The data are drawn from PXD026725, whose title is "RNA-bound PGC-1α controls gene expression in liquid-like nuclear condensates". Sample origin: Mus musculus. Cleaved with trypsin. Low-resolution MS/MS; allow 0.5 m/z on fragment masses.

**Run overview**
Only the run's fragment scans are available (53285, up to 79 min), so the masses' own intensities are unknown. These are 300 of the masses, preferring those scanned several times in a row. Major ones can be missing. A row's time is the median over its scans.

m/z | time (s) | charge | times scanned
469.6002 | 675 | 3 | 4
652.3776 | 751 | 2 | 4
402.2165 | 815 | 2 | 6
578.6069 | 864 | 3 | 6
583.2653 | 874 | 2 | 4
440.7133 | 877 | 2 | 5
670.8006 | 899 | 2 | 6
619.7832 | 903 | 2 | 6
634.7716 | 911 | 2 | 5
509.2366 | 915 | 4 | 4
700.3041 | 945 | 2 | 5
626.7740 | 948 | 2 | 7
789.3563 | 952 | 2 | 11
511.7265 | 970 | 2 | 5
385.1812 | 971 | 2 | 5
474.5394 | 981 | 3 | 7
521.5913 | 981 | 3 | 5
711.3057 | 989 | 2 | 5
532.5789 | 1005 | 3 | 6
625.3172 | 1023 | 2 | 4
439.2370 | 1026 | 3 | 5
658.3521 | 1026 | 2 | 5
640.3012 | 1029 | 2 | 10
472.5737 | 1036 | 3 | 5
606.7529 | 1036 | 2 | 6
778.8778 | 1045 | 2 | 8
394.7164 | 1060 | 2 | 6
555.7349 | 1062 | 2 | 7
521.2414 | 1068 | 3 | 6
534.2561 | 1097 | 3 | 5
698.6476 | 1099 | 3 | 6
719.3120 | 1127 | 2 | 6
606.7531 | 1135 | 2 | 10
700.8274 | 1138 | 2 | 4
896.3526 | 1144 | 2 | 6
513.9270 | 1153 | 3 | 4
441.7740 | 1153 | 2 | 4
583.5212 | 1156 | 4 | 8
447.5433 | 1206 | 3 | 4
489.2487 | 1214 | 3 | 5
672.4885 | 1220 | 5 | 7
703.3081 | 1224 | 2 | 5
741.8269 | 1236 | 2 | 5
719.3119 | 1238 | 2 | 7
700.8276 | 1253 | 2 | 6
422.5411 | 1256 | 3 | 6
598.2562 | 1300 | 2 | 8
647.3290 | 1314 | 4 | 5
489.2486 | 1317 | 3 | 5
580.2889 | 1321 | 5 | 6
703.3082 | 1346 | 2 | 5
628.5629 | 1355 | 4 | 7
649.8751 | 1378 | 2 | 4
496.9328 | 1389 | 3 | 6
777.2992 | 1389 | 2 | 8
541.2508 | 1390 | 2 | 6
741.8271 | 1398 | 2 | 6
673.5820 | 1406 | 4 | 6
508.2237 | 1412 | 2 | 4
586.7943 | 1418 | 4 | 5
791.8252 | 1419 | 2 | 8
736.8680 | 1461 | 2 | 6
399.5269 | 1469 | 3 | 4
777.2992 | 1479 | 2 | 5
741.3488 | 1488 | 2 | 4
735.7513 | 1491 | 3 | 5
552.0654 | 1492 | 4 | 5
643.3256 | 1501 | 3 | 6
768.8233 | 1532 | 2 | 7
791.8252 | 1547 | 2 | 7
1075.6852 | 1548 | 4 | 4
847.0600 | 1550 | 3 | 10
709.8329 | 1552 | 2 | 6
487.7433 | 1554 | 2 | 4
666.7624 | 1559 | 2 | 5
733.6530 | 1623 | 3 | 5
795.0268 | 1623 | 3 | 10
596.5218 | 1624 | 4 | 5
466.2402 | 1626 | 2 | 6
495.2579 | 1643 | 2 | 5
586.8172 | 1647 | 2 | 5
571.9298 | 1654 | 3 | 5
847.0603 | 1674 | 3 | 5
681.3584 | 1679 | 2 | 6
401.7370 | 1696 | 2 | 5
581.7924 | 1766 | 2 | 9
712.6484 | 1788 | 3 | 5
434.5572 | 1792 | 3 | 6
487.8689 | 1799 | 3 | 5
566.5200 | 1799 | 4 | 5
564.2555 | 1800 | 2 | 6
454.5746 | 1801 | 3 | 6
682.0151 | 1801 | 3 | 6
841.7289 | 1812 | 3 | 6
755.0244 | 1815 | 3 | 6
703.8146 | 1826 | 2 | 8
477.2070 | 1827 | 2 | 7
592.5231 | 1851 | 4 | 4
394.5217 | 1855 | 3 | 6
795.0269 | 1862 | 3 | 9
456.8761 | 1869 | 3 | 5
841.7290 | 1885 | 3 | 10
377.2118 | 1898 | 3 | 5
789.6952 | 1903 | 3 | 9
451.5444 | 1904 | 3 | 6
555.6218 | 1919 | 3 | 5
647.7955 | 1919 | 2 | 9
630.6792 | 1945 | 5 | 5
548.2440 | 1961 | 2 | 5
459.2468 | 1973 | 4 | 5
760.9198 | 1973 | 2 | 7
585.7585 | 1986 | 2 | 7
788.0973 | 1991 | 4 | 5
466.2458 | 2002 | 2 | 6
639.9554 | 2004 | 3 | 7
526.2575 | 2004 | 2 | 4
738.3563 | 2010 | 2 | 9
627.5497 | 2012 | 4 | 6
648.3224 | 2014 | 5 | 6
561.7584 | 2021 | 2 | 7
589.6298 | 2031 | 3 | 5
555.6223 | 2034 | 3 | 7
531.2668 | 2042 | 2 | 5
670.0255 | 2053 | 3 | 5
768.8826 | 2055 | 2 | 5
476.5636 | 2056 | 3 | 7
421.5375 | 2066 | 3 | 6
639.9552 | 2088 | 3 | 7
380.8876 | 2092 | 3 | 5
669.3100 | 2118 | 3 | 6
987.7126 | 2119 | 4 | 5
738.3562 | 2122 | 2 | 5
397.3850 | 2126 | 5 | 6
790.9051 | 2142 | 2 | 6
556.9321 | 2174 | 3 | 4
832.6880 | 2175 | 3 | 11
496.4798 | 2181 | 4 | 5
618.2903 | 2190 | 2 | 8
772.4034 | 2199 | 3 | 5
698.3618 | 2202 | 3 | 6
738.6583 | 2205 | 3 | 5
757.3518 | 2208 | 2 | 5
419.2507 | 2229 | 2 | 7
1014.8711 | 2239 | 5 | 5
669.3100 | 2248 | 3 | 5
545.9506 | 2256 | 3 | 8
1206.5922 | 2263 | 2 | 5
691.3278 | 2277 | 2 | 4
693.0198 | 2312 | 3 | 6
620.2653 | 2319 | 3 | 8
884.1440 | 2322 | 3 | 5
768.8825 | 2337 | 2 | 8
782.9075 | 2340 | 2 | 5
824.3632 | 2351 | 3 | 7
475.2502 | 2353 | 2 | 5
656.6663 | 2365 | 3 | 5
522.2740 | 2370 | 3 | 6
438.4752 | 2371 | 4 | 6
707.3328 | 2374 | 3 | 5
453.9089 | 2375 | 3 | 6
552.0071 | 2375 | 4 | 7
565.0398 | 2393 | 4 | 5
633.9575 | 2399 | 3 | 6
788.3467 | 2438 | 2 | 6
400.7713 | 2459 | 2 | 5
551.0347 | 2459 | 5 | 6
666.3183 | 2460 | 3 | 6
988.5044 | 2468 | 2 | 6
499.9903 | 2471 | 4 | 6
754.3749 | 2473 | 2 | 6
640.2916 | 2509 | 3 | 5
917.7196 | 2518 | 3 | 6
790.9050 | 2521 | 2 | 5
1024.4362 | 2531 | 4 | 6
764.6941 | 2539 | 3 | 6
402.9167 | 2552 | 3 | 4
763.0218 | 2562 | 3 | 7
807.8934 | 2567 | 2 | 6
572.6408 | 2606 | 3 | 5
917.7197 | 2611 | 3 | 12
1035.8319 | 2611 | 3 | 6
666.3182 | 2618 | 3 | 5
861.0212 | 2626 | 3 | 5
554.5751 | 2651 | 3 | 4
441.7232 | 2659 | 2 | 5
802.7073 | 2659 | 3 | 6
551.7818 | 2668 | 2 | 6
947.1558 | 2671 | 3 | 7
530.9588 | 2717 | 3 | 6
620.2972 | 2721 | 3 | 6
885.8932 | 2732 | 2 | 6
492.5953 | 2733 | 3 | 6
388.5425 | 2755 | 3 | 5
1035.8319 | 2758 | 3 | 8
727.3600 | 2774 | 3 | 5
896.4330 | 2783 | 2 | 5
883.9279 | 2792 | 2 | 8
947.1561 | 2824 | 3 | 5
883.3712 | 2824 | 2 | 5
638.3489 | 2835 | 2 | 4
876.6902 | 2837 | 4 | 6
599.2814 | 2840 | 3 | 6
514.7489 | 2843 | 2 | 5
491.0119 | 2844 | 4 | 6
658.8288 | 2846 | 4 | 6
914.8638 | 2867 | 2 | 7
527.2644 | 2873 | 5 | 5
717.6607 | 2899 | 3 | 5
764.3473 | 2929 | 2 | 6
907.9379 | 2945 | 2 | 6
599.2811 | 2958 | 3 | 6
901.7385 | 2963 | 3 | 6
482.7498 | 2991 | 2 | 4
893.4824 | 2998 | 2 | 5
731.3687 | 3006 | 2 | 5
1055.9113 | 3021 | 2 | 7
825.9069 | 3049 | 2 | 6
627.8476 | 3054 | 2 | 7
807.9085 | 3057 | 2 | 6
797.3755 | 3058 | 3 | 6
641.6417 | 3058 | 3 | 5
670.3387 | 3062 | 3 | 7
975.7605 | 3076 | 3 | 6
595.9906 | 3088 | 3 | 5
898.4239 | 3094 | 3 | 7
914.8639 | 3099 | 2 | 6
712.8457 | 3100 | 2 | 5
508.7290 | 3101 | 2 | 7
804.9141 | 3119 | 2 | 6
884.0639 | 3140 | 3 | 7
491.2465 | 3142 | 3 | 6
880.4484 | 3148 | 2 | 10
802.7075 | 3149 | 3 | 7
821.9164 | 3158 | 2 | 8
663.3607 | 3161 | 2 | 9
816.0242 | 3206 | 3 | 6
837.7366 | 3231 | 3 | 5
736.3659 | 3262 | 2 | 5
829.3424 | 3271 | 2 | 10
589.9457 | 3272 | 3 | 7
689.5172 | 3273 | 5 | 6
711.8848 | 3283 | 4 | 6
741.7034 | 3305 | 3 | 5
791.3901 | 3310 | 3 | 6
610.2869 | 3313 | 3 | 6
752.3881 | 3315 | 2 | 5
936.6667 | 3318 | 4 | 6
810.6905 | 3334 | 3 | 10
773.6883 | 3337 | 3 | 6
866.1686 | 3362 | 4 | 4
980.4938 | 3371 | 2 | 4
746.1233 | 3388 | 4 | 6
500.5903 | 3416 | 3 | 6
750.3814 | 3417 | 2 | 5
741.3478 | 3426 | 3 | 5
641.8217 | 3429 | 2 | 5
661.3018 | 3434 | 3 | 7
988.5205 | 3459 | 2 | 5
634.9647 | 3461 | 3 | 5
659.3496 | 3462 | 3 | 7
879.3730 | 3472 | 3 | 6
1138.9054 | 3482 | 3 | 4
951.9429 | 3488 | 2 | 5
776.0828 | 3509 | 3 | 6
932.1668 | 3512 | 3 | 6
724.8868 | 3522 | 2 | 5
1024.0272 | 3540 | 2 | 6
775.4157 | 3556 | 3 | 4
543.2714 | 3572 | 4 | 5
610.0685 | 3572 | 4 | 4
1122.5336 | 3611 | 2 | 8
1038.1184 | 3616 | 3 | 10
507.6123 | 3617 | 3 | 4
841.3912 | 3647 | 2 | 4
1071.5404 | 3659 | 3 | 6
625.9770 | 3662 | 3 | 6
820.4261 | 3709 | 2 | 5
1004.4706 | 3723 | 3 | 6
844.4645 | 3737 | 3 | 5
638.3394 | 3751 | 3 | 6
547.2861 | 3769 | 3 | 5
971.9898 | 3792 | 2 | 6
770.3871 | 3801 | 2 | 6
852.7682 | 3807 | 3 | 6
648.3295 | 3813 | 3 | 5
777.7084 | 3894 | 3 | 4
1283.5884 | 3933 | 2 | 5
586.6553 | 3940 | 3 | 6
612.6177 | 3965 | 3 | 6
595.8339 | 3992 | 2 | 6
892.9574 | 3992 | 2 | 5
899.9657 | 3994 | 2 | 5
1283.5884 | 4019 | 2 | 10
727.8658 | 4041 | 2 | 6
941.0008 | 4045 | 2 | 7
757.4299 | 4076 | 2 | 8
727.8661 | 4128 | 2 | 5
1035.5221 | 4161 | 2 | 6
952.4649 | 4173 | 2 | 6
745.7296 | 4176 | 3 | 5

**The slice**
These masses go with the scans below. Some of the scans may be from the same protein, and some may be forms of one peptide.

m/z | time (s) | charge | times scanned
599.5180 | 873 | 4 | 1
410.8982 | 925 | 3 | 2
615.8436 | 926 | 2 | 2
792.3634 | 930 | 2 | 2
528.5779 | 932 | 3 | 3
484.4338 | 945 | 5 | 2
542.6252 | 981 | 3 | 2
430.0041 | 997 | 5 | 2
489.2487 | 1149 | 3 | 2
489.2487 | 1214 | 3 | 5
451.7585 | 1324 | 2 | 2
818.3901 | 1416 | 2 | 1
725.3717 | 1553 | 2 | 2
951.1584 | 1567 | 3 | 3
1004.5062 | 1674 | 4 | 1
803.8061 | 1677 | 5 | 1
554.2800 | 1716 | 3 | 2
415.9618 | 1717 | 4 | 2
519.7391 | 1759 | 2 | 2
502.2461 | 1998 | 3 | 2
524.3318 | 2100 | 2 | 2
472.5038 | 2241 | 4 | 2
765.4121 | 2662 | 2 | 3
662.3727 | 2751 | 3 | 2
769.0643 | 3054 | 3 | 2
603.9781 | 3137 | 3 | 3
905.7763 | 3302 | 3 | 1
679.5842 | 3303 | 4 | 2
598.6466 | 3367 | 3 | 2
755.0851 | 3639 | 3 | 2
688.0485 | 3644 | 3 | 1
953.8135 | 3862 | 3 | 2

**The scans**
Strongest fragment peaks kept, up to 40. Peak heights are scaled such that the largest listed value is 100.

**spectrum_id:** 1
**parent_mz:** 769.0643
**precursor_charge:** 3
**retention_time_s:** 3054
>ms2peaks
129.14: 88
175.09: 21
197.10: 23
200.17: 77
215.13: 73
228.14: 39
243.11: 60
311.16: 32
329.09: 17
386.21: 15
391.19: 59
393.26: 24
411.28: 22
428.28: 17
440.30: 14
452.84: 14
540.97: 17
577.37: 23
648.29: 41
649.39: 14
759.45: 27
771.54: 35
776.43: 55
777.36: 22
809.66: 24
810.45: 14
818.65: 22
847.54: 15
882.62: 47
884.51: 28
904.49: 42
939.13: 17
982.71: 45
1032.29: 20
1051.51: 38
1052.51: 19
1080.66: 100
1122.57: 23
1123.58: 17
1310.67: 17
Ranked matches:
1) ELVSLKQEQQAFKQAADSER: 99%
Ions assigned:
- 175.09: y1
- 391.19: y3
- 648.29: y6
- 776.43: y7
- 904.49: y8
- 452.84: y8++
- 1051.51: y9
- 1122.57: y10
- 818.65: y14++
- 882.62: y15++
- 939.13: y16++
- 982.71: y17++
- 1032.29: y18++
- 243.11: b2
- 411.28: b4-H2O
- 215.13: a2
- 577.37: y5 or b15+++
- 649.39: y6 iso1
- 777.36: y7 iso1
- 1052.51: y9 iso1
- 1123.58: y10 iso1

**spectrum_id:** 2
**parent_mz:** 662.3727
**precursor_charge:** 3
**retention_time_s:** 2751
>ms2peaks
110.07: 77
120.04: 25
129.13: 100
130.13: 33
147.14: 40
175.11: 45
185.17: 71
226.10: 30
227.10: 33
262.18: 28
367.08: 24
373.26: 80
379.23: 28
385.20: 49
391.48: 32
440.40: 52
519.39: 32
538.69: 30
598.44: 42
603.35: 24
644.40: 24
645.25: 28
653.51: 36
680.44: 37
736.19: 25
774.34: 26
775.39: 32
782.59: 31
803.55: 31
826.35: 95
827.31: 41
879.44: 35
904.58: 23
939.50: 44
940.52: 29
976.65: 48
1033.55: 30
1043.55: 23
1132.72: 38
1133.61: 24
Ranked matches:
1) VLNGNQQVVETSLKQTVK: 90%
Ions assigned:
- 147.14: y1
- 603.35: y5
- 803.55: y7
- 904.58: y8
- 1033.55: y9
- 1132.72: y10
- 680.44: y12++
- 129.13: y1-H2O
- 367.08: b4-NH3
- 185.17: a2
- 1133.61: y10 iso1

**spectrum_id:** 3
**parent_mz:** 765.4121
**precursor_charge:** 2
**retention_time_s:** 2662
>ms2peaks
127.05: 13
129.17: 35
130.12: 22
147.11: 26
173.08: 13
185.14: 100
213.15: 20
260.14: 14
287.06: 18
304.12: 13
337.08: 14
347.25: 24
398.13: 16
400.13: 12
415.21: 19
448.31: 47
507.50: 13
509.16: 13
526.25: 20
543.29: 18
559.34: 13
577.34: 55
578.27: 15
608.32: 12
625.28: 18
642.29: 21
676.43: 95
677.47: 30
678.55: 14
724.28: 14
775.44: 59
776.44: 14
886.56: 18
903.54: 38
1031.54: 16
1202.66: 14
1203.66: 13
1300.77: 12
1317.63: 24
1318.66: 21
Ranked matches:
1) VLN[+0.9840]GNQQVVETSLK: 85%
2) VLNGN[+0.9840]QQVVETSLK: 15%
These differ only in where the modification sits.
Ions assigned for the first candidate:
- 147.11: y1
- 260.14: y2
- 347.25: y3
- 448.31: y4
- 577.34: y5
- 676.43: y6
- 775.44: y7
- 903.54: y8
- 1031.54: y9
- 1202.66: y11
- 1317.63: y12
- 213.15: b2
- 129.17: y1-H2O
- 559.34: y5-H2O
- 886.56: y8-NH3
- 507.50: y9-H2O++
- 185.14: a2
- 578.27: y5 iso1
- 677.47: y6 iso1
- 776.44: y7 iso1
- 1318.66: y12 iso1

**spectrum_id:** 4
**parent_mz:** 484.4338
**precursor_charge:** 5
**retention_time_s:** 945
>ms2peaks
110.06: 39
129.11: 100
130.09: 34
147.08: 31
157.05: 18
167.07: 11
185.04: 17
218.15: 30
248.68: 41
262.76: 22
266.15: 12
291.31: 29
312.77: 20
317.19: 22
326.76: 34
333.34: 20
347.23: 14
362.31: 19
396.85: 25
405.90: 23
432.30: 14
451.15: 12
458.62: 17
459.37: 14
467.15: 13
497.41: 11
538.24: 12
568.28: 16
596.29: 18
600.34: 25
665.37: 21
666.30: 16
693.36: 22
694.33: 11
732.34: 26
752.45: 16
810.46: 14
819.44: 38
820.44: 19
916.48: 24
Ranked matches:
1) GSKGGHGAASPSDKGAHPSGGADDVAK: 99%
Ions assigned:
- 147.08: y1
- 218.15: y2
- 317.19: y3
- 432.30: y4
- 732.34: y8
- 819.44: y9
- 916.48: y10
- 262.76: b6++
- 291.31: b7++
- 326.76: b8++
- 362.31: b9++
- 810.46: b10
- 405.90: b10++
- 129.11: y1-H2O
- 600.34: y6-H2O
- 110.06: imm H
- 820.44: y9 iso1

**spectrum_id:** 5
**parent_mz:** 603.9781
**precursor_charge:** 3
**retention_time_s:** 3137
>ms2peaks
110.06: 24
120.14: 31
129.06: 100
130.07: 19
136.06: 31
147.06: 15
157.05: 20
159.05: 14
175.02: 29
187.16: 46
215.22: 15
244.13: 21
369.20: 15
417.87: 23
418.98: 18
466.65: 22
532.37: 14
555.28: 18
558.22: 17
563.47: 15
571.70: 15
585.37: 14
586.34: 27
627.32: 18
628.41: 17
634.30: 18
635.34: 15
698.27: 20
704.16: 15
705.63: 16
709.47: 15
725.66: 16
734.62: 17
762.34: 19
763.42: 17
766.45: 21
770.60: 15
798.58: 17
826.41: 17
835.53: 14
Ranked matches:
1) TLKDAVKEVQASM[+15.9949]MSR: 65%
2) TLKDAVKEVQASMM[+15.9949]SR: 35%
These differ only in where the modification sits.
Ions assigned for the first candidate:
- 175.02: y1
- 627.32: y5
- 698.27: y6
- 826.41: y7
- 734.62: y13++
- 798.58: y14++
- 215.22: b2
- 709.47: b13++
- 244.13: y2-H2O
- 187.16: a2

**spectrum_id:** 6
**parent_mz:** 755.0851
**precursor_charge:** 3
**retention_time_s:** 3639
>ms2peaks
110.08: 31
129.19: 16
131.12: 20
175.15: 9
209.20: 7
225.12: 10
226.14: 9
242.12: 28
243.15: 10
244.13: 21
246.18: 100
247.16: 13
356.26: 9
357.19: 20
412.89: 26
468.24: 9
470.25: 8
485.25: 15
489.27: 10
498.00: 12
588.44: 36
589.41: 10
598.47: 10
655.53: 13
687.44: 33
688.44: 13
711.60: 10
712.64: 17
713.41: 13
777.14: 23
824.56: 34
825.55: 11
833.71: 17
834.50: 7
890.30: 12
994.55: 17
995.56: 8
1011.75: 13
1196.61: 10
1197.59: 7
Ranked matches:
1) LQNEILKDLSDGIHVVKDAR: 99%
Ions assigned:
- 175.15: y1
- 246.18: y2
- 489.27: y4
- 588.44: y5
- 687.44: y6
- 824.56: y7
- 412.89: y7++
- 994.55: y9
- 498.00: y9++
- 1196.61: y11
- 655.53: y12++
- 777.14: y14++
- 833.71: y15++
- 890.30: y16++
- 1011.75: y18++
- 242.12: b2
- 356.26: b3
- 485.25: b4
- 598.47: b5
- 225.12: b2-NH3
- 468.24: b4-NH3
- 110.08: imm H
- 589.41: y5 iso1
- 688.44: y6 iso1
- 825.55: y7 iso1
- 995.56: y9 iso1
- 1197.59: y11 iso1

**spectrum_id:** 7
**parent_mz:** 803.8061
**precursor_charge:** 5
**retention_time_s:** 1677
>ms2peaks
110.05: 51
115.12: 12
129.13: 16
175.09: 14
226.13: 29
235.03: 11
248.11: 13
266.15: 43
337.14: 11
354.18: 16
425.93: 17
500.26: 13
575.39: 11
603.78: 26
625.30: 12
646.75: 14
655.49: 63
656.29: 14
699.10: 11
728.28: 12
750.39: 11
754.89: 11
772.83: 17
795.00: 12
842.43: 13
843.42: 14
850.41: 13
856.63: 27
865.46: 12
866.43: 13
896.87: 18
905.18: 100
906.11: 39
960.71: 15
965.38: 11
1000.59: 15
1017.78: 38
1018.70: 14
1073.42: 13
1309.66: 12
Ranked matches:
1) GAHPSGGADDVAKKPPAAPQQPQPPAPHPPQHPQNQAHR via the M+1 peak: 90%
Ions assigned:
- 175.09: y1
- 625.30: y5
- 850.41: y7
- 425.93: y7++
- 1309.66: y11
- 655.49: y11++
- 856.63: y15++
- 905.18: y16++
- 129.13: b2
- 266.15: b3
- 750.39: b9
- 865.46: b10
- 248.11: b3-H2O
- 1017.78: y28+++ or y18++
- 110.05: imm H

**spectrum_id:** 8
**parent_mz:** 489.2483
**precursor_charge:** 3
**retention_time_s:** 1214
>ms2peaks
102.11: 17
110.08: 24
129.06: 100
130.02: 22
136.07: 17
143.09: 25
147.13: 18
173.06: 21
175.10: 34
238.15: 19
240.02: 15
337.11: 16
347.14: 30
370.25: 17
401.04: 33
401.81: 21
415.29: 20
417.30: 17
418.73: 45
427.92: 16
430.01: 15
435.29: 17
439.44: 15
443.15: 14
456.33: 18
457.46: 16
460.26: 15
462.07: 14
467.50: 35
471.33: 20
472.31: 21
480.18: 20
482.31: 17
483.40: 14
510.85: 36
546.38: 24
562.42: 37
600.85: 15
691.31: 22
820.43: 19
Ranked matches:
1) M[+15.9949]KVASLEESKGDR: 99%
Ions assigned:
- 175.10: y1
- 347.14: y3
- 238.15: y4++
- 562.42: y5
- 691.31: y6
- 820.43: y7
- 467.50: y8++
- 510.85: y9++
- 546.38: y10++

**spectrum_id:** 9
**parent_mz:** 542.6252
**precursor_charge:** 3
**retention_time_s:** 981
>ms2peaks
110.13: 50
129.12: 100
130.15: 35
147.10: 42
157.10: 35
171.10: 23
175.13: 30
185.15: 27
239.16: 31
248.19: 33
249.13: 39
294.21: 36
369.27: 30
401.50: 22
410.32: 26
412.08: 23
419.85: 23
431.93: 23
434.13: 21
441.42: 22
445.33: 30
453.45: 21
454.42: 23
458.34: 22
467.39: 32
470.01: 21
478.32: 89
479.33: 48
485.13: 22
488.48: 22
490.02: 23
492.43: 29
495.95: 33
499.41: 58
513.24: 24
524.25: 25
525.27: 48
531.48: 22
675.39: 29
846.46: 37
Ranked matches:
1) NSQHKQDLTEKAVK: 90%
Ions assigned:
- 147.10: y1
- 445.33: y4
- 675.39: y6
- 419.85: b7++
- 129.12: y1-H2O
- 185.15: b2-NH3
- 467.39: b4 or b8-H2O++
- 110.13: imm H

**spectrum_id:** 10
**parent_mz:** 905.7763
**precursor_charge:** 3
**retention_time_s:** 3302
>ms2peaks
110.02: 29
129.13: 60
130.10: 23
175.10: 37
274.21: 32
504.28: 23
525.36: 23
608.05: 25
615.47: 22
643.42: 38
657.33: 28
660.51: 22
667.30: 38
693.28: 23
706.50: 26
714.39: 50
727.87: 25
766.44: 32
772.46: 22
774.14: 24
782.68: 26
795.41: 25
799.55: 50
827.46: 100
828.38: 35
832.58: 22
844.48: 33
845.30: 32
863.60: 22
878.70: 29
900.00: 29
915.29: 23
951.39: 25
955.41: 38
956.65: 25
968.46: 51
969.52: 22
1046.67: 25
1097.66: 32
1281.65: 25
Ranked matches:
1) ERDIEALKSSLQTM[+15.9949]ESDVYTEVR: 99%
Ions assigned:
- 175.10: y1
- 274.21: y2
- 504.28: y4
- 667.30: y5
- 766.44: y6
- 968.46: y8
- 772.46: y20+++
- 643.42: b5
- 714.39: b6
- 827.46: b7
- 955.41: b8
- 951.39: y8-NH3
- 727.87: b13-NH3++ or b13-H2O++
- 1097.66: y9 or b19-H2O++
- 900.00: precursor-H2O+++
- 828.38: b7 iso1
- 969.52: y8 iso1

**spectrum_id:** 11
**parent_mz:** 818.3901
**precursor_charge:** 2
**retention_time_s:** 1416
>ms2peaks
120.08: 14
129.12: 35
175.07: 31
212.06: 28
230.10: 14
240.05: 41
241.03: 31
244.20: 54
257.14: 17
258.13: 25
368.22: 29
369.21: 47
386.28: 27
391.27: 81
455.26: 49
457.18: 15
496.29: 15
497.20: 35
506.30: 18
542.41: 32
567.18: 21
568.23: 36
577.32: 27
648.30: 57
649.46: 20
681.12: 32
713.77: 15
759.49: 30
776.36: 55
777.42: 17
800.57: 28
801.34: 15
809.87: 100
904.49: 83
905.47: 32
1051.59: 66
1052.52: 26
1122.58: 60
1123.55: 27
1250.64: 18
Relative to scan 1, the neutral mass is about 669.41 Da lighter. The peaks in common include that scan's y1, y3, y6, y7, y8, y9 and y10.
Ranked matches:
1) QEQQAFKQAADSER: 99%
Ions assigned:
- 175.07: y1
- 391.27: y3
- 506.30: y4
- 577.32: y5
- 648.30: y6
- 776.36: y7
- 904.49: y8
- 1051.59: y9
- 1122.58: y10
- 1250.64: y11
- 258.13: b2
- 386.28: b3
- 240.05: b2-H2O
- 368.22: b3-H2O
- 369.21: b3-NH3
- 496.29: b4-H2O
- 497.20: b4-NH3
- 567.18: b5-H2O
- 568.23: b5-NH3
- 230.10: a2
- 809.87: precursor-H2O++
- 120.08: imm F
- 649.46: y6 iso1
- 777.42: y7 iso1
- 905.47: y8 iso1
- 1052.52: y9 iso1
- 1123.55: y10 iso1

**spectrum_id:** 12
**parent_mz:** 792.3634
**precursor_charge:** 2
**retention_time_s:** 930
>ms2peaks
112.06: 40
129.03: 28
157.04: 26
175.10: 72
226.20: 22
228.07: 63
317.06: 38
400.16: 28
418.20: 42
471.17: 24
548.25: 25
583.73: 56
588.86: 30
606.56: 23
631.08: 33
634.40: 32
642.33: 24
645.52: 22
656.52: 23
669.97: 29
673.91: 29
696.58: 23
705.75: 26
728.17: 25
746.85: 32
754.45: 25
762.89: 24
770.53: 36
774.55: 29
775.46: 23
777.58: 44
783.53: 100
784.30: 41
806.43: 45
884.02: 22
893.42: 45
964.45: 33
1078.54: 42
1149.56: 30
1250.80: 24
Ranked matches:
1) SSAATANASSASC[+57.0215]SRR: 90%
Ions assigned:
- 175.10: y1
- 548.25: y10++
- 583.73: y11++
- 634.40: y12++
- 669.97: y13++
- 317.06: b4
- 228.07: b3-H2O
- 471.17: b6-H2O
- 157.04: b2-H2O or y1-H2O
- 400.16: b5-H2O or y3-H2O
- 418.20: y3 or b5
- 705.75: y14++ or b15++
- 1149.56: y11-NH3 or b13-NH3
- 783.53: precursor-H2O++

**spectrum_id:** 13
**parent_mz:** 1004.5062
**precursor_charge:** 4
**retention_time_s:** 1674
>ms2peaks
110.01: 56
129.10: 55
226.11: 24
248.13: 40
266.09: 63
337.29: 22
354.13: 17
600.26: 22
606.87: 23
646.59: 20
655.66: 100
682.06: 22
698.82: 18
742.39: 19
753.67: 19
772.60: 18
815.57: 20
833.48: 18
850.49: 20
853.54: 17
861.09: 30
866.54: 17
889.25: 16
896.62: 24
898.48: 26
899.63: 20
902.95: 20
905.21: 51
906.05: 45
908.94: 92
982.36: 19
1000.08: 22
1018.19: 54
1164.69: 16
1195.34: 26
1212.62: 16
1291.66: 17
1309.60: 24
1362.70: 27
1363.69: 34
Ranked matches:
1) GAHPSGGADDVAKKPPAAPQQPQPPAPHPPQHPQNQAHR via the M+1 peak: 85%
2) GAHPSGGADDVAKKPPAAPQQPQ[+0.9840]PPAPHPPQHPQNQAHR: 5%
Either deamidation, or the instrument picked a heavier isotope.
Ions assigned for the first candidate:
- 850.49: y7
- 1212.62: y10
- 606.87: y10++
- 1309.60: y11
- 772.60: y13++
- 905.21: y16++
- 908.94: y25+++
- 129.10: b2
- 266.09: b3
- 226.11: b5++
- 646.59: b14++
- 833.48: y7-NH3
- 248.13: b3-H2O
- 982.36: b21-H2O++ or b21-NH3++
- 1291.66: b14 or y11-H2O
- 1000.08: precursor-H2O++++
- 110.01: imm H

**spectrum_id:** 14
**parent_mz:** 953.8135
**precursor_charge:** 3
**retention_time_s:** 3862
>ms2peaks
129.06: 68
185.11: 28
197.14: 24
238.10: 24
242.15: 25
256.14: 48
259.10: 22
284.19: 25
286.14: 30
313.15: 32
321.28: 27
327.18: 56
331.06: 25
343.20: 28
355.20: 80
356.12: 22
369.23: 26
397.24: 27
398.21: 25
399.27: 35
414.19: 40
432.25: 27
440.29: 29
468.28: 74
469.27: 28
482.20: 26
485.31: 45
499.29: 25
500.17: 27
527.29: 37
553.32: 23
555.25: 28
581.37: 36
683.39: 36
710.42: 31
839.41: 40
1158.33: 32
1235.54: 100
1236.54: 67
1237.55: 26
Ranked matches:
1) AGSDTLPSAVLLEELKPGEPGDQSFSSK: 90%
Ions assigned:
- 321.28: y3
- 468.28: y4
- 555.25: y5
- 683.39: y6
- 1235.54: y12
- 1158.33: y22++
- 129.06: b2
- 331.06: b4
- 432.25: b5
- 313.15: b4-H2O
- 414.19: b5-H2O
- 527.29: b6-H2O
- 469.27: y4 iso1
- 1236.54: y12 iso1

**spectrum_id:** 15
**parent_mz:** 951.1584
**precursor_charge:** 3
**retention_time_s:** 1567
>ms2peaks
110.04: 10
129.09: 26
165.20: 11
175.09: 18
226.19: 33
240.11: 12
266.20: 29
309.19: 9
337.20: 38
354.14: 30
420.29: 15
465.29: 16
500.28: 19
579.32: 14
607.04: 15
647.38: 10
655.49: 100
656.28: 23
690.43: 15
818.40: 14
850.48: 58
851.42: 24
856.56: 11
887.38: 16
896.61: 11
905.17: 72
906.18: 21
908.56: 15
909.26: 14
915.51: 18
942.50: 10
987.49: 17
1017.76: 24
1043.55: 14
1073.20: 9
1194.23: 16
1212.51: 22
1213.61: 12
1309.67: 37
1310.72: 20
Ranked matches:
1) KPPAAPQQPQPPAPHPPQHPQNQAHR: 90%
Ions assigned:
- 175.09: y1
- 850.48: y7
- 987.49: y8
- 1212.51: y10
- 607.04: y10++
- 1309.67: y11
- 856.56: y15++
- 905.17: y16++
- 1017.76: y18++
- 1194.23: y21++
- 908.56: y25+++
- 226.19: b2
- 465.29: b5
- 690.43: b7
- 818.40: b8
- 915.51: b9
- 1043.55: b10
- 110.04: imm H
- 851.42: y7 iso1
- 1213.61: y10 iso1
- 1310.72: y11 iso1

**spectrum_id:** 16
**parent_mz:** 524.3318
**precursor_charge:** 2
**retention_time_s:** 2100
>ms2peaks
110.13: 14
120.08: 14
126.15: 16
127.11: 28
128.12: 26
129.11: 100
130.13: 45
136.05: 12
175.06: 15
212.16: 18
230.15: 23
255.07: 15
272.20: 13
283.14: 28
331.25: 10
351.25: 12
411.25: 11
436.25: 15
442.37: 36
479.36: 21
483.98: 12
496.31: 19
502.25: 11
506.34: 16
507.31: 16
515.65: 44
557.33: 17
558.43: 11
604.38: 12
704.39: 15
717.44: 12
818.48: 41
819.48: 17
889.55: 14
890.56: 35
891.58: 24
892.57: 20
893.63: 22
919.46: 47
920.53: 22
Ranked matches:
1) QSKFILALK: 99%
Ions assigned:
- 331.25: y3
- 557.33: y5
- 704.39: y6
- 919.46: y8
- 604.38: b5
- 717.44: b6
- 129.11: y1-H2O
- 515.65: precursor-H2O++
- 120.08: imm F
- 920.53: y8 iso1

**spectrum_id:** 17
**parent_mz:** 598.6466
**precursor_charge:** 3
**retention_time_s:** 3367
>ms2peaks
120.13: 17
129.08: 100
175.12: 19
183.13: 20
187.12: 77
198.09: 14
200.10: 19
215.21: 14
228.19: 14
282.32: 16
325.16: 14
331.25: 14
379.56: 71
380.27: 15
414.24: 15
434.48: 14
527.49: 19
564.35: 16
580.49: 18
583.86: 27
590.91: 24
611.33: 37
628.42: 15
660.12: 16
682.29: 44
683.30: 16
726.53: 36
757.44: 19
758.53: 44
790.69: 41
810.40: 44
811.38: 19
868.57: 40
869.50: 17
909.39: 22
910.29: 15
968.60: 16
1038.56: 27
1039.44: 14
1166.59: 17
Ranked matches:
1) TLKDAVKEVQASMMSR: 99%
Ions assigned:
- 175.12: y1
- 611.33: y5
- 682.29: y6
- 810.40: y7
- 909.39: y8
- 1038.56: y9
- 1166.59: y10
- 726.53: y13++
- 790.69: y14++
- 527.49: y14+++
- 215.21: b2
- 628.42: b6
- 325.16: b3-H2O
- 434.48: b8-H2O++
- 187.12: a2
- 683.30: y6 iso1
- 811.38: y7 iso1
- 910.29: y8 iso1
- 1039.44: y9 iso1

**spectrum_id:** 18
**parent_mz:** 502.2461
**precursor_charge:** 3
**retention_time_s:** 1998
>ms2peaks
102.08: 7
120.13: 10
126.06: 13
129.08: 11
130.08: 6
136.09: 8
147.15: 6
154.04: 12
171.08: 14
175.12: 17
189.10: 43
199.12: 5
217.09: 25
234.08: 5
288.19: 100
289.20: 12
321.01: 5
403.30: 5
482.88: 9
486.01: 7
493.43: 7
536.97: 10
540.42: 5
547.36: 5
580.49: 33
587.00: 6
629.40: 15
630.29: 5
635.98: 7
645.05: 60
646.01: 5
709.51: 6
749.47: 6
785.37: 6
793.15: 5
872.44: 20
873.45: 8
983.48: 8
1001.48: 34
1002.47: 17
Ranked matches:
1) SEESSSRLPEDIR: 99%
Ions assigned:
- 175.12: y1
- 288.19: y2
- 403.30: y3
- 629.40: y5
- 493.43: y8++
- 536.97: y9++
- 580.49: y10++
- 645.05: y11++
- 709.51: y12++
- 217.09: b2
- 635.98: y11-H2O++
- 199.12: b2-H2O
- 189.10: a2
- 630.29: y5 iso1

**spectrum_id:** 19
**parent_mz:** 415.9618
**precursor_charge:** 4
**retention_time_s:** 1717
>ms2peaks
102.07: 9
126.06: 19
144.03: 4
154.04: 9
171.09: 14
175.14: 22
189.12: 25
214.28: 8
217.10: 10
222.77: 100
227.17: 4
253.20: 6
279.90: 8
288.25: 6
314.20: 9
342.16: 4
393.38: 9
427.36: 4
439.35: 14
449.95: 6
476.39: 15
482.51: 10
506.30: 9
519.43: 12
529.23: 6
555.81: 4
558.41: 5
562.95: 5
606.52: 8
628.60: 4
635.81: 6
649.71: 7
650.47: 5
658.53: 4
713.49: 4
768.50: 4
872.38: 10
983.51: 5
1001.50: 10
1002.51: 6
Compared with scan 18, this peptide measures about 156.10 Da heavier. Shared peaks include that scan's b2 and y1. Moved by the same mass, divided by the ion's charge: that scan's y10++ to 658.53 (y11++ here).
Ranked matches:
1) SEESSSRLPEDIRR: 99%
Ions assigned:
- 175.14: y1
- 222.77: y3++
- 393.38: y6++
- 449.95: y7++
- 658.53: y11++
- 482.51: y12+++
- 217.10: b2
- 314.20: y2-NH3
- 427.36: y3-NH3
- 768.50: y6-NH3
- 476.39: y12-H2O+++
- 189.12: a2

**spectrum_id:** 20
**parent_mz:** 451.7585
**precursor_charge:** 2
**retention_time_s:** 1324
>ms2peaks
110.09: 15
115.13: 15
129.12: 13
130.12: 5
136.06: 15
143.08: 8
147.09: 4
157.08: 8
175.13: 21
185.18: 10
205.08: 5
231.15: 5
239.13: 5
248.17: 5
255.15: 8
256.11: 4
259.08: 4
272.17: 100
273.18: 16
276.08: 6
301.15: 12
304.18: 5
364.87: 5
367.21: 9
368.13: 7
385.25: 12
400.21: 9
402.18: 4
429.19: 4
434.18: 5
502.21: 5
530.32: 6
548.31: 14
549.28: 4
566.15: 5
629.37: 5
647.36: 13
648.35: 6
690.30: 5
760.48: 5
Ranked matches:
1) AAIVYHTK: 98%
Ions assigned:
- 147.09: y1
- 248.17: y2
- 385.25: y3
- 548.31: y4
- 647.36: y5
- 760.48: y6
- 143.08: b2
- 129.12: y1-H2O
- 231.15: y2-NH3
- 367.21: y3-H2O
- 530.32: y4-H2O
- 629.37: y5-H2O
- 239.13: b3-NH3
- 115.13: a2
- 110.09: imm H
- 136.06: imm Y
- 549.28: y4 iso1
- 648.35: y5 iso1

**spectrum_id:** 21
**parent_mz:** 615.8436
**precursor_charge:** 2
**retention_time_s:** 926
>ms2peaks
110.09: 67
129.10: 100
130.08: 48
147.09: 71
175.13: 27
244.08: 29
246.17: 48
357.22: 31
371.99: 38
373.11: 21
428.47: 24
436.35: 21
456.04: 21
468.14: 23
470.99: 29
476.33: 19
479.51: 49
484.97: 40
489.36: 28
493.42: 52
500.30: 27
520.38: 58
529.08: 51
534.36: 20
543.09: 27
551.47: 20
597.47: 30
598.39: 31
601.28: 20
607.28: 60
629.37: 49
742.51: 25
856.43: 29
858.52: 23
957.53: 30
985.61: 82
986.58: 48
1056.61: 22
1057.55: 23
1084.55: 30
Ranked matches:
1) RSQKEINEVK: 99%
Ions assigned:
- 147.09: y1
- 246.17: y2
- 489.36: y4
- 244.08: b2
- 500.30: b4
- 629.37: b5
- 742.51: b6
- 856.43: b7
- 985.61: b8
- 493.42: b8++
- 1084.55: b9
- 1057.55: y9-NH3
- 129.10: a1
- 601.28: a5
- 357.22: y3-H2O or y6-H2O++
- 371.99: b6++ or b3
- 1056.61: a9 or y9-H2O
- 607.28: precursor-H2O++
- 986.58: b8 iso1

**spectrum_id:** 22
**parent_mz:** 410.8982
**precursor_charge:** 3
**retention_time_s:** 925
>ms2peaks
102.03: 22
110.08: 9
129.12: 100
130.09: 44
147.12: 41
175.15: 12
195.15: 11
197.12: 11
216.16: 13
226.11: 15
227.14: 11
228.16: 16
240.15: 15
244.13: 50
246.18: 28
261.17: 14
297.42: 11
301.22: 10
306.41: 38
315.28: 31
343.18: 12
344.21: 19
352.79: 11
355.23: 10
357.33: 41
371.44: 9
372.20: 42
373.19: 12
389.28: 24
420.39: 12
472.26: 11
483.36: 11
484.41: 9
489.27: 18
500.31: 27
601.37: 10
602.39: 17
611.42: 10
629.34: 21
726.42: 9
The same neutral mass as scan 21, at another charge and at about the same time. Shared peaks include that scan's b2, b4, b5, y1, y2 and y4.
Ranked matches:
1) RSQKEINEVK: 99%
Ions assigned:
- 147.12: y1
- 246.18: y2
- 489.27: y4
- 602.39: y5
- 244.13: b2
- 372.20: b3
- 500.31: b4
- 629.34: b5
- 315.28: b5++
- 228.16: y2-H2O
- 226.11: b2-H2O
- 306.41: b5-H2O++
- 216.16: a2
- 344.21: a3
- 129.12: a1 or y1-H2O
- 472.26: y4-NH3 or a4
- 373.19: b3 iso1

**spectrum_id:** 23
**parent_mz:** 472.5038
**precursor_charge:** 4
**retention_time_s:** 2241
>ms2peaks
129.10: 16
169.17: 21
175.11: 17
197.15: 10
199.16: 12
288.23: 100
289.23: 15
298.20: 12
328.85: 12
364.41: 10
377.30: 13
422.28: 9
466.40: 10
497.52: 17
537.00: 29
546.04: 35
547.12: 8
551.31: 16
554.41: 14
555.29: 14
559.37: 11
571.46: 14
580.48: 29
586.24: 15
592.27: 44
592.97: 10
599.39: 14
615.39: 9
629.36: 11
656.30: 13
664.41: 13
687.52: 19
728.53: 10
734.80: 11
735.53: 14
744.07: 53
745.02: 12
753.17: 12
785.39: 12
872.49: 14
Compared with scan 18, the neutral mass is about 382.27 Da heavier. Recurring here: scan 18's y1, y2, y5, y9++ and y10++. Moved by the same mass: scan 18's b2 to 599.39 (b5 here).
Ranked matches:
1) LLRSEESSSRLPEDIR: 99%
Ions assigned:
- 175.11: y1
- 288.23: y2
- 629.36: y5
- 537.00: y9++
- 580.48: y10++
- 753.17: y13++
- 554.41: y14+++
- 592.27: y15+++
- 599.39: b5
- 728.53: b6
- 744.07: y13-H2O++
- 199.16: a2

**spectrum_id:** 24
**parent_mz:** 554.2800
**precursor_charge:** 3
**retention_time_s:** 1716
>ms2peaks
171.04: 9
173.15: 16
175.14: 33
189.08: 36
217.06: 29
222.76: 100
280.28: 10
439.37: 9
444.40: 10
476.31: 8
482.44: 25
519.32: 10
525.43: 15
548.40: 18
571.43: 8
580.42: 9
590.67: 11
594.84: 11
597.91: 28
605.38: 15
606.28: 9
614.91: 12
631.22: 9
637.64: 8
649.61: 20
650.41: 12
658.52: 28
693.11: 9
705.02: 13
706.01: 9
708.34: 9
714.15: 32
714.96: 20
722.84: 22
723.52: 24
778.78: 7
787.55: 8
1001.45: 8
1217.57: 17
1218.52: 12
Same neutral mass as scan 19, at another charge and at about the same time. Shared peaks include scan 19's b2, y1, y3++, y11++ and y12+++.
Ranked matches:
1) SEESSSRLPEDIRR: 99%
Ions assigned:
- 175.14: y1
- 444.40: y3
- 222.76: y3++
- 280.28: y4++
- 571.43: y9++
- 614.91: y10++
- 658.52: y11++
- 722.84: y12++
- 482.44: y12+++
- 787.55: y13++
- 525.43: y13+++
- 217.06: b2
- 1217.57: b11
- 649.61: y11-H2O++
- 714.15: y12-H2O++
- 189.08: a2
- 548.40: precursor-H2O+++
- 1218.52: b11 iso1

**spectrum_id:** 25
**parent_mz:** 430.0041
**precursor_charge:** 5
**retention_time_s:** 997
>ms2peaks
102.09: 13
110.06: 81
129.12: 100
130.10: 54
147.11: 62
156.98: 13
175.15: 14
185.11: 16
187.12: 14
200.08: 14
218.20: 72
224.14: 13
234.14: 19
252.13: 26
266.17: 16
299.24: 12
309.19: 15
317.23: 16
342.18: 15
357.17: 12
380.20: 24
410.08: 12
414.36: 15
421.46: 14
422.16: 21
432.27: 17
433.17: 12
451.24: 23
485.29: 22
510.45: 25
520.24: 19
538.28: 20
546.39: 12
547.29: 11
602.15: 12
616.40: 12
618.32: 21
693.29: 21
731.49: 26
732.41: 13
Against scan 4, this peptide measures about 272.15 Da lighter. Shared peaks include that scan's y1, y2, y3, y4 and y8. Shifted by that mass: that scan's b10 to 538.28 (b7 here).
Ranked matches:
1) GGHGAASPSDKGAHPSGGADDVAK: 99%
Ions assigned:
- 147.11: y1
- 218.20: y2
- 317.23: y3
- 432.27: y4
- 618.32: y6
- 732.41: y8
- 252.13: b3
- 309.19: b4
- 380.20: b5
- 451.24: b6
- 538.28: b7
- 129.12: y1-H2O
- 299.24: y3-H2O
- 234.14: b3-H2O
- 520.24: b7-H2O
- 224.14: a3
- 110.06: imm H

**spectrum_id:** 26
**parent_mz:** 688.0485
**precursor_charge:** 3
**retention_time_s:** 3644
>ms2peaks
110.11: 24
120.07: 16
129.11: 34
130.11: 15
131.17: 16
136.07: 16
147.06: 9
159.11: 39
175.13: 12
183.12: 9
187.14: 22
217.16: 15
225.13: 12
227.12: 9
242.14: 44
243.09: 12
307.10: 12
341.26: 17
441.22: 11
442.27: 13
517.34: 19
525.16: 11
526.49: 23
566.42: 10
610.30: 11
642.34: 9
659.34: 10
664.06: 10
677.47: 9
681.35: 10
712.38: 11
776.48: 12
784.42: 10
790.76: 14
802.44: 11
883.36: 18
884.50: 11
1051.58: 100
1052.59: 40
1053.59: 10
Ranked matches:
1) IQVLEESLVPATTALGHQR: 90%
Ions assigned:
- 175.13: y1
- 610.30: y5
- 681.35: y6
- 883.36: y8
- 442.27: y8++
- 1051.58: y10
- 526.49: y10++
- 242.14: b2
- 341.26: b3
- 712.38: b6
- 517.34: y10-H2O++
- 225.13: b2-NH3
- 566.42: b5-NH3
- 110.11: imm H
- 884.50: y8 iso1
- 1052.59: y10 iso1

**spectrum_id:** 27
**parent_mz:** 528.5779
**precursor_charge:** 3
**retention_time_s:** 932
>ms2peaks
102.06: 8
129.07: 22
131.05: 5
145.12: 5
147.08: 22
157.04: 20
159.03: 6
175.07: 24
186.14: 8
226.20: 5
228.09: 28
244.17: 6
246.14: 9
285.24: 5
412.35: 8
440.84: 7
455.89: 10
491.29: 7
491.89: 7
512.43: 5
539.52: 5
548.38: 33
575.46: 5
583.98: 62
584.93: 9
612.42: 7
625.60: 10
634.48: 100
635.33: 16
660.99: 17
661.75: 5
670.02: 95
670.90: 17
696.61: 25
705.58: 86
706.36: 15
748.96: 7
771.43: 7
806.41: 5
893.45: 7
Same neutral mass as scan 12, at another charge and at about the same time. Shared peaks include that scan's y10++, y12++ and y13++.
Ranked matches:
1) SSAATANASSASC[+57.0215]SRR: 99%
Ions assigned:
- 412.35: y7++
- 455.89: y8++
- 491.29: y9++
- 548.38: y10++
- 634.48: y12++
- 670.02: y13++
- 748.96: y15++
- 246.14: b3
- 806.41: y7-NH3
- 893.45: y8-NH3
- 660.99: y13-H2O++
- 228.09: b3-H2O
- 147.08: a2
- 157.04: b2-H2O or y1-H2O
- 175.07: y1 or b2
- 583.98: y11++ or b13++
- 625.60: y12-H2O++ or y12-NH3++
- 705.58: y14++ or b15++

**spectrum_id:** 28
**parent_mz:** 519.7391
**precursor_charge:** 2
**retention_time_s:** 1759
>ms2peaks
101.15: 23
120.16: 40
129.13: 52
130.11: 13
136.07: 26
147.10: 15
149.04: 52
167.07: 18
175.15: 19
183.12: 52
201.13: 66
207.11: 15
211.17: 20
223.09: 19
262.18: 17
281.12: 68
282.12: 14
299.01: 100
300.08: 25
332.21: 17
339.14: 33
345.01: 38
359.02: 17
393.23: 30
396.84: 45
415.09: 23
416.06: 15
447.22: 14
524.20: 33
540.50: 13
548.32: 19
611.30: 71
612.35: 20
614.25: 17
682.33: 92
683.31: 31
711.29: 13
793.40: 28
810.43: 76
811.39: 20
Relative to scan 17, this peptide measures about 755.45 Da lighter. The peaks in common include that scan's y1, y5, y6 and y7.
Ranked matches:
1) EVQASMMSR: 99%
Ions assigned:
- 175.15: y1
- 262.18: y2
- 393.23: y3
- 524.20: y4
- 611.30: y5
- 682.33: y6
- 810.43: y7
- 793.40: y7-NH3
- 211.17: b2-H2O
- 339.14: b3-H2O
- 201.13: a2
- 612.35: y5 iso1
- 683.31: y6 iso1
- 811.39: y7 iso1

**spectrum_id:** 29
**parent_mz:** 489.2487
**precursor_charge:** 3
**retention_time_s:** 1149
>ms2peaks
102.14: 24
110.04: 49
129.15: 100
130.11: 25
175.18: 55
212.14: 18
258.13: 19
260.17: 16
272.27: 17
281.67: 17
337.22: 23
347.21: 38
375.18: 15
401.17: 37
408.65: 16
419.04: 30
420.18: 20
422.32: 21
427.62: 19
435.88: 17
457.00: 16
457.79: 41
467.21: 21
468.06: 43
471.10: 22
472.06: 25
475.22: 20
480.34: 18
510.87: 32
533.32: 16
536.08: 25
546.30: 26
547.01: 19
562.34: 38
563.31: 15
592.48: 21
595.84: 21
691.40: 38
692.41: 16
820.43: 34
Same precursor as scan 8. Shared peaks include that scan's y1, y3, y5, y6, y7, y8++, y9++ and y10++.
Ranked matches:
1) M[+15.9949]KVASLEESKGDR: 99%
Ions assigned:
- 175.18: y1
- 347.21: y3
- 475.22: y4
- 562.34: y5
- 281.67: y5++
- 691.40: y6
- 820.43: y7
- 467.21: y8++
- 510.87: y9++
- 546.30: y10++
- 595.84: y11++
- 375.18: b3
- 533.32: b5
- 272.27: y2-H2O
- 337.22: y6-H2O++
- 258.13: b2-H2O
- 563.31: y5 iso1
- 692.41: y6 iso1

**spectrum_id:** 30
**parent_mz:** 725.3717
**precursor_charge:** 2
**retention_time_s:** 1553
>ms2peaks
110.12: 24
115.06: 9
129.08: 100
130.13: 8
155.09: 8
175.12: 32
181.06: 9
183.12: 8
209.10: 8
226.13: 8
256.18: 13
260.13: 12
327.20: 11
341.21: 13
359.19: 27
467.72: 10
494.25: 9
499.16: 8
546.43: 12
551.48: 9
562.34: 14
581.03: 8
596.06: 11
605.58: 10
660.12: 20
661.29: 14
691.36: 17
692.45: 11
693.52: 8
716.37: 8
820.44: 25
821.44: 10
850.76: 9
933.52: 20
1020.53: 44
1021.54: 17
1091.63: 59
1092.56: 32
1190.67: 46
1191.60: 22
Compared with scan 8, the neutral mass is about 15.99 Da lighter. Recurring here: scan 8's y1, y5, y6, y7 and y10++.
Ranked matches:
1) MKVASLEESKGDR: 99%
Ions assigned:
- 175.12: y1
- 562.34: y5
- 691.36: y6
- 820.44: y7
- 933.52: y8
- 1020.53: y9
- 1091.63: y10
- 546.43: y10++
- 1190.67: y11
- 596.06: y11++
- 660.12: y12++
- 260.13: b2
- 359.19: b3
- 581.03: b11++
- 341.21: b3-H2O
- 499.16: b5-H2O
- 716.37: precursor-H2O++
- 821.44: y7 iso1
- 1021.54: y9 iso1
- 1092.56: y10 iso1
- 1191.60: y11 iso1

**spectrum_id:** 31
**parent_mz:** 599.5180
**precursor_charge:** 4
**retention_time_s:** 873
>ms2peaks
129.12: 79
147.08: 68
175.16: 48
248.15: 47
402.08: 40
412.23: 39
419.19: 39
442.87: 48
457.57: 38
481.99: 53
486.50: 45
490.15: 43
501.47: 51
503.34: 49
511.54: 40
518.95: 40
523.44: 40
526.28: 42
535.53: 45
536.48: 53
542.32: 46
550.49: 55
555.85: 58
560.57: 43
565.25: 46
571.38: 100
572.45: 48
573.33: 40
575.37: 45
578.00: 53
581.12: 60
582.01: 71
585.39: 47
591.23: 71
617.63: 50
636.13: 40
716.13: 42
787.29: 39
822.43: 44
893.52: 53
Ranked matches:
1) SSDSHSDSEGEQKKAGEASTETK: 99%
Ions assigned:
- 248.15: y2
- 565.25: y5
- 822.43: y8
- 893.52: y9
- 575.37: y11++
- 175.16: b2
- 787.29: b15++
- 129.12: y1-H2O
- 147.08: y1 or a2

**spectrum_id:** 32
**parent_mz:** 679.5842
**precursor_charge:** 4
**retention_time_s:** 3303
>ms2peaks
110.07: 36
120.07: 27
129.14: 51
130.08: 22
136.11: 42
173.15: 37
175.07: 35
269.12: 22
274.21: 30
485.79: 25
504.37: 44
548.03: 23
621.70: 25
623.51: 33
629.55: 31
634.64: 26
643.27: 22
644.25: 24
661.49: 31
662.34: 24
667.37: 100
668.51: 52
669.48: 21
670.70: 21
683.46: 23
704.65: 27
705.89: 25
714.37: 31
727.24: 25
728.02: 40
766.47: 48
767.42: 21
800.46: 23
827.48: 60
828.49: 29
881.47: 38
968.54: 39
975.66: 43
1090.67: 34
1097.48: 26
The same neutral mass as scan 10, in a different charge state and at about the same time. Shared peaks include that scan's b6, b7, y1, y2, y4, y5, y6 and y8.
Ranked matches:
1) ERDIEALKSSLQTM[+15.9949]ESDVYTEVR: 99%
Ions assigned:
- 175.07: y1
- 274.21: y2
- 504.37: y4
- 667.37: y5
- 766.47: y6
- 881.47: y7
- 968.54: y8
- 1097.48: y9
- 643.27: b5
- 714.37: b6
- 827.48: b7
- 621.70: b11++
- 975.66: b17++
- 269.12: b2-NH3
- 136.11: imm Y
- 668.51: y5 iso1
- 767.42: y6 iso1
- 828.49: b7 iso1

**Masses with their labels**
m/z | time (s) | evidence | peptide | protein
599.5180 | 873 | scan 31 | SSDSHSDSEGEQKKAGEASTETK | Wbp4
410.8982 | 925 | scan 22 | RSQKEINEVK | Ckap4
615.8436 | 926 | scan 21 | RSQKEINEVK | Ckap4
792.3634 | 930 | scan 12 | SSAATANASSASC[+57.0215]SRR | Ckap4
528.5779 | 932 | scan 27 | SSAATANASSASC[+57.0215]SRR | Ckap4
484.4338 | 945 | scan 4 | GSKGGHGAASPSDKGAHPSGGADDVAK | Ckap4
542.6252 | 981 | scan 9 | NSQHKQDLTEKAVK | Ckap4
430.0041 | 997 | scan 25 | GGHGAASPSDKGAHPSGGADDVAK | Ckap4
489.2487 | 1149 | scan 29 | M[+15.9949]KVASLEESKGDR | Ckap4
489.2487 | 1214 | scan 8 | M[+15.9949]KVASLEESKGDR | Ckap4
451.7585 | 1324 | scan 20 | AAIVYHTK | Nufip2
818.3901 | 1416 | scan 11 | QEQQAFKQAADSER | Ckap4
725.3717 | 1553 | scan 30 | MKVASLEESKGDR | Ckap4
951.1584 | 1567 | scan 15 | KPPAAPQQPQPPAPHPPQHPQNQAHR | Ckap4
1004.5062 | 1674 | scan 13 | GAHPSGGADDVAKKPPAAPQQPQPPAPHPPQHPQNQAHR via the M+1 peak | Ckap4
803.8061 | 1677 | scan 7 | GAHPSGGADDVAKKPPAAPQQPQPPAPHPPQHPQNQAHR via the M+1 peak | Ckap4
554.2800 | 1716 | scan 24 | SEESSSRLPEDIRR | Ckap4
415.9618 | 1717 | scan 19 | SEESSSRLPEDIRR | Ckap4
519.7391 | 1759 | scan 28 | EVQASMMSR | Ckap4
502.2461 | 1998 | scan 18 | SEESSSRLPEDIR | Ckap4
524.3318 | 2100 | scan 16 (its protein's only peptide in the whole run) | QSKFILALK | Aurka (rests on one peptide)
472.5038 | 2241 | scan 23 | LLRSEESSSRLPEDIR | Ckap4
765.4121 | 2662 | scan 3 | VLN[+0.9840]GNQQVVETSLK (site uncertain) | Nufip2
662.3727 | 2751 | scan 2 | VLNGNQQVVETSLKQTVK | Nufip2
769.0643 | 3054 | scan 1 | ELVSLKQEQQAFKQAADSER | Ckap4
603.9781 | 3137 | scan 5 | TLKDAVKEVQASM[+15.9949]MSR (site uncertain) | Ckap4
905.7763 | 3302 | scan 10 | ERDIEALKSSLQTM[+15.9949]ESDVYTEVR | Ckap4
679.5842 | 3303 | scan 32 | ERDIEALKSSLQTM[+15.9949]ESDVYTEVR | Ckap4
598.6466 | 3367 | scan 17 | TLKDAVKEVQASMMSR | Ckap4
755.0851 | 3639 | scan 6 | LQNEILKDLSDGIHVVKDAR | Ckap4
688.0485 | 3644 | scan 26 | IQVLEESLVPATTALGHQR | Ngrn
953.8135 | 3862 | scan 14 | AGSDTLPSAVLLEELKPGEPGDQSFSSK | Ngrn

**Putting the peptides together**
- Scans 1, 4, 5, 6, 7, 8, 9, 10, 11, 12, 13, 15, 17, 18, 19, 21, 22, 23, 24, 25, 27, 28, 29, 30 and 32: 17 peptides of Cytoskeleton-associated protein 4 (Ckap4, Q8BMK4). These scans cover residues 8-60, 67-82, 157-170, 186-205, 240-262, 268-326 and 336-352 of its 575 residues.
- Scans 2, 3 and 20: 3 peptides of FMR1-interacting protein NUFIP2 (Nufip2, Q5F2E7). These scans cover residues 124-141 and 657-664 of its 692 residues.
- Scans 14 and 26: 2 peptides of Neugrin (Ngrn, Q99KS2). These scans cover residues 213-231 and 247-274 of its 293 residues.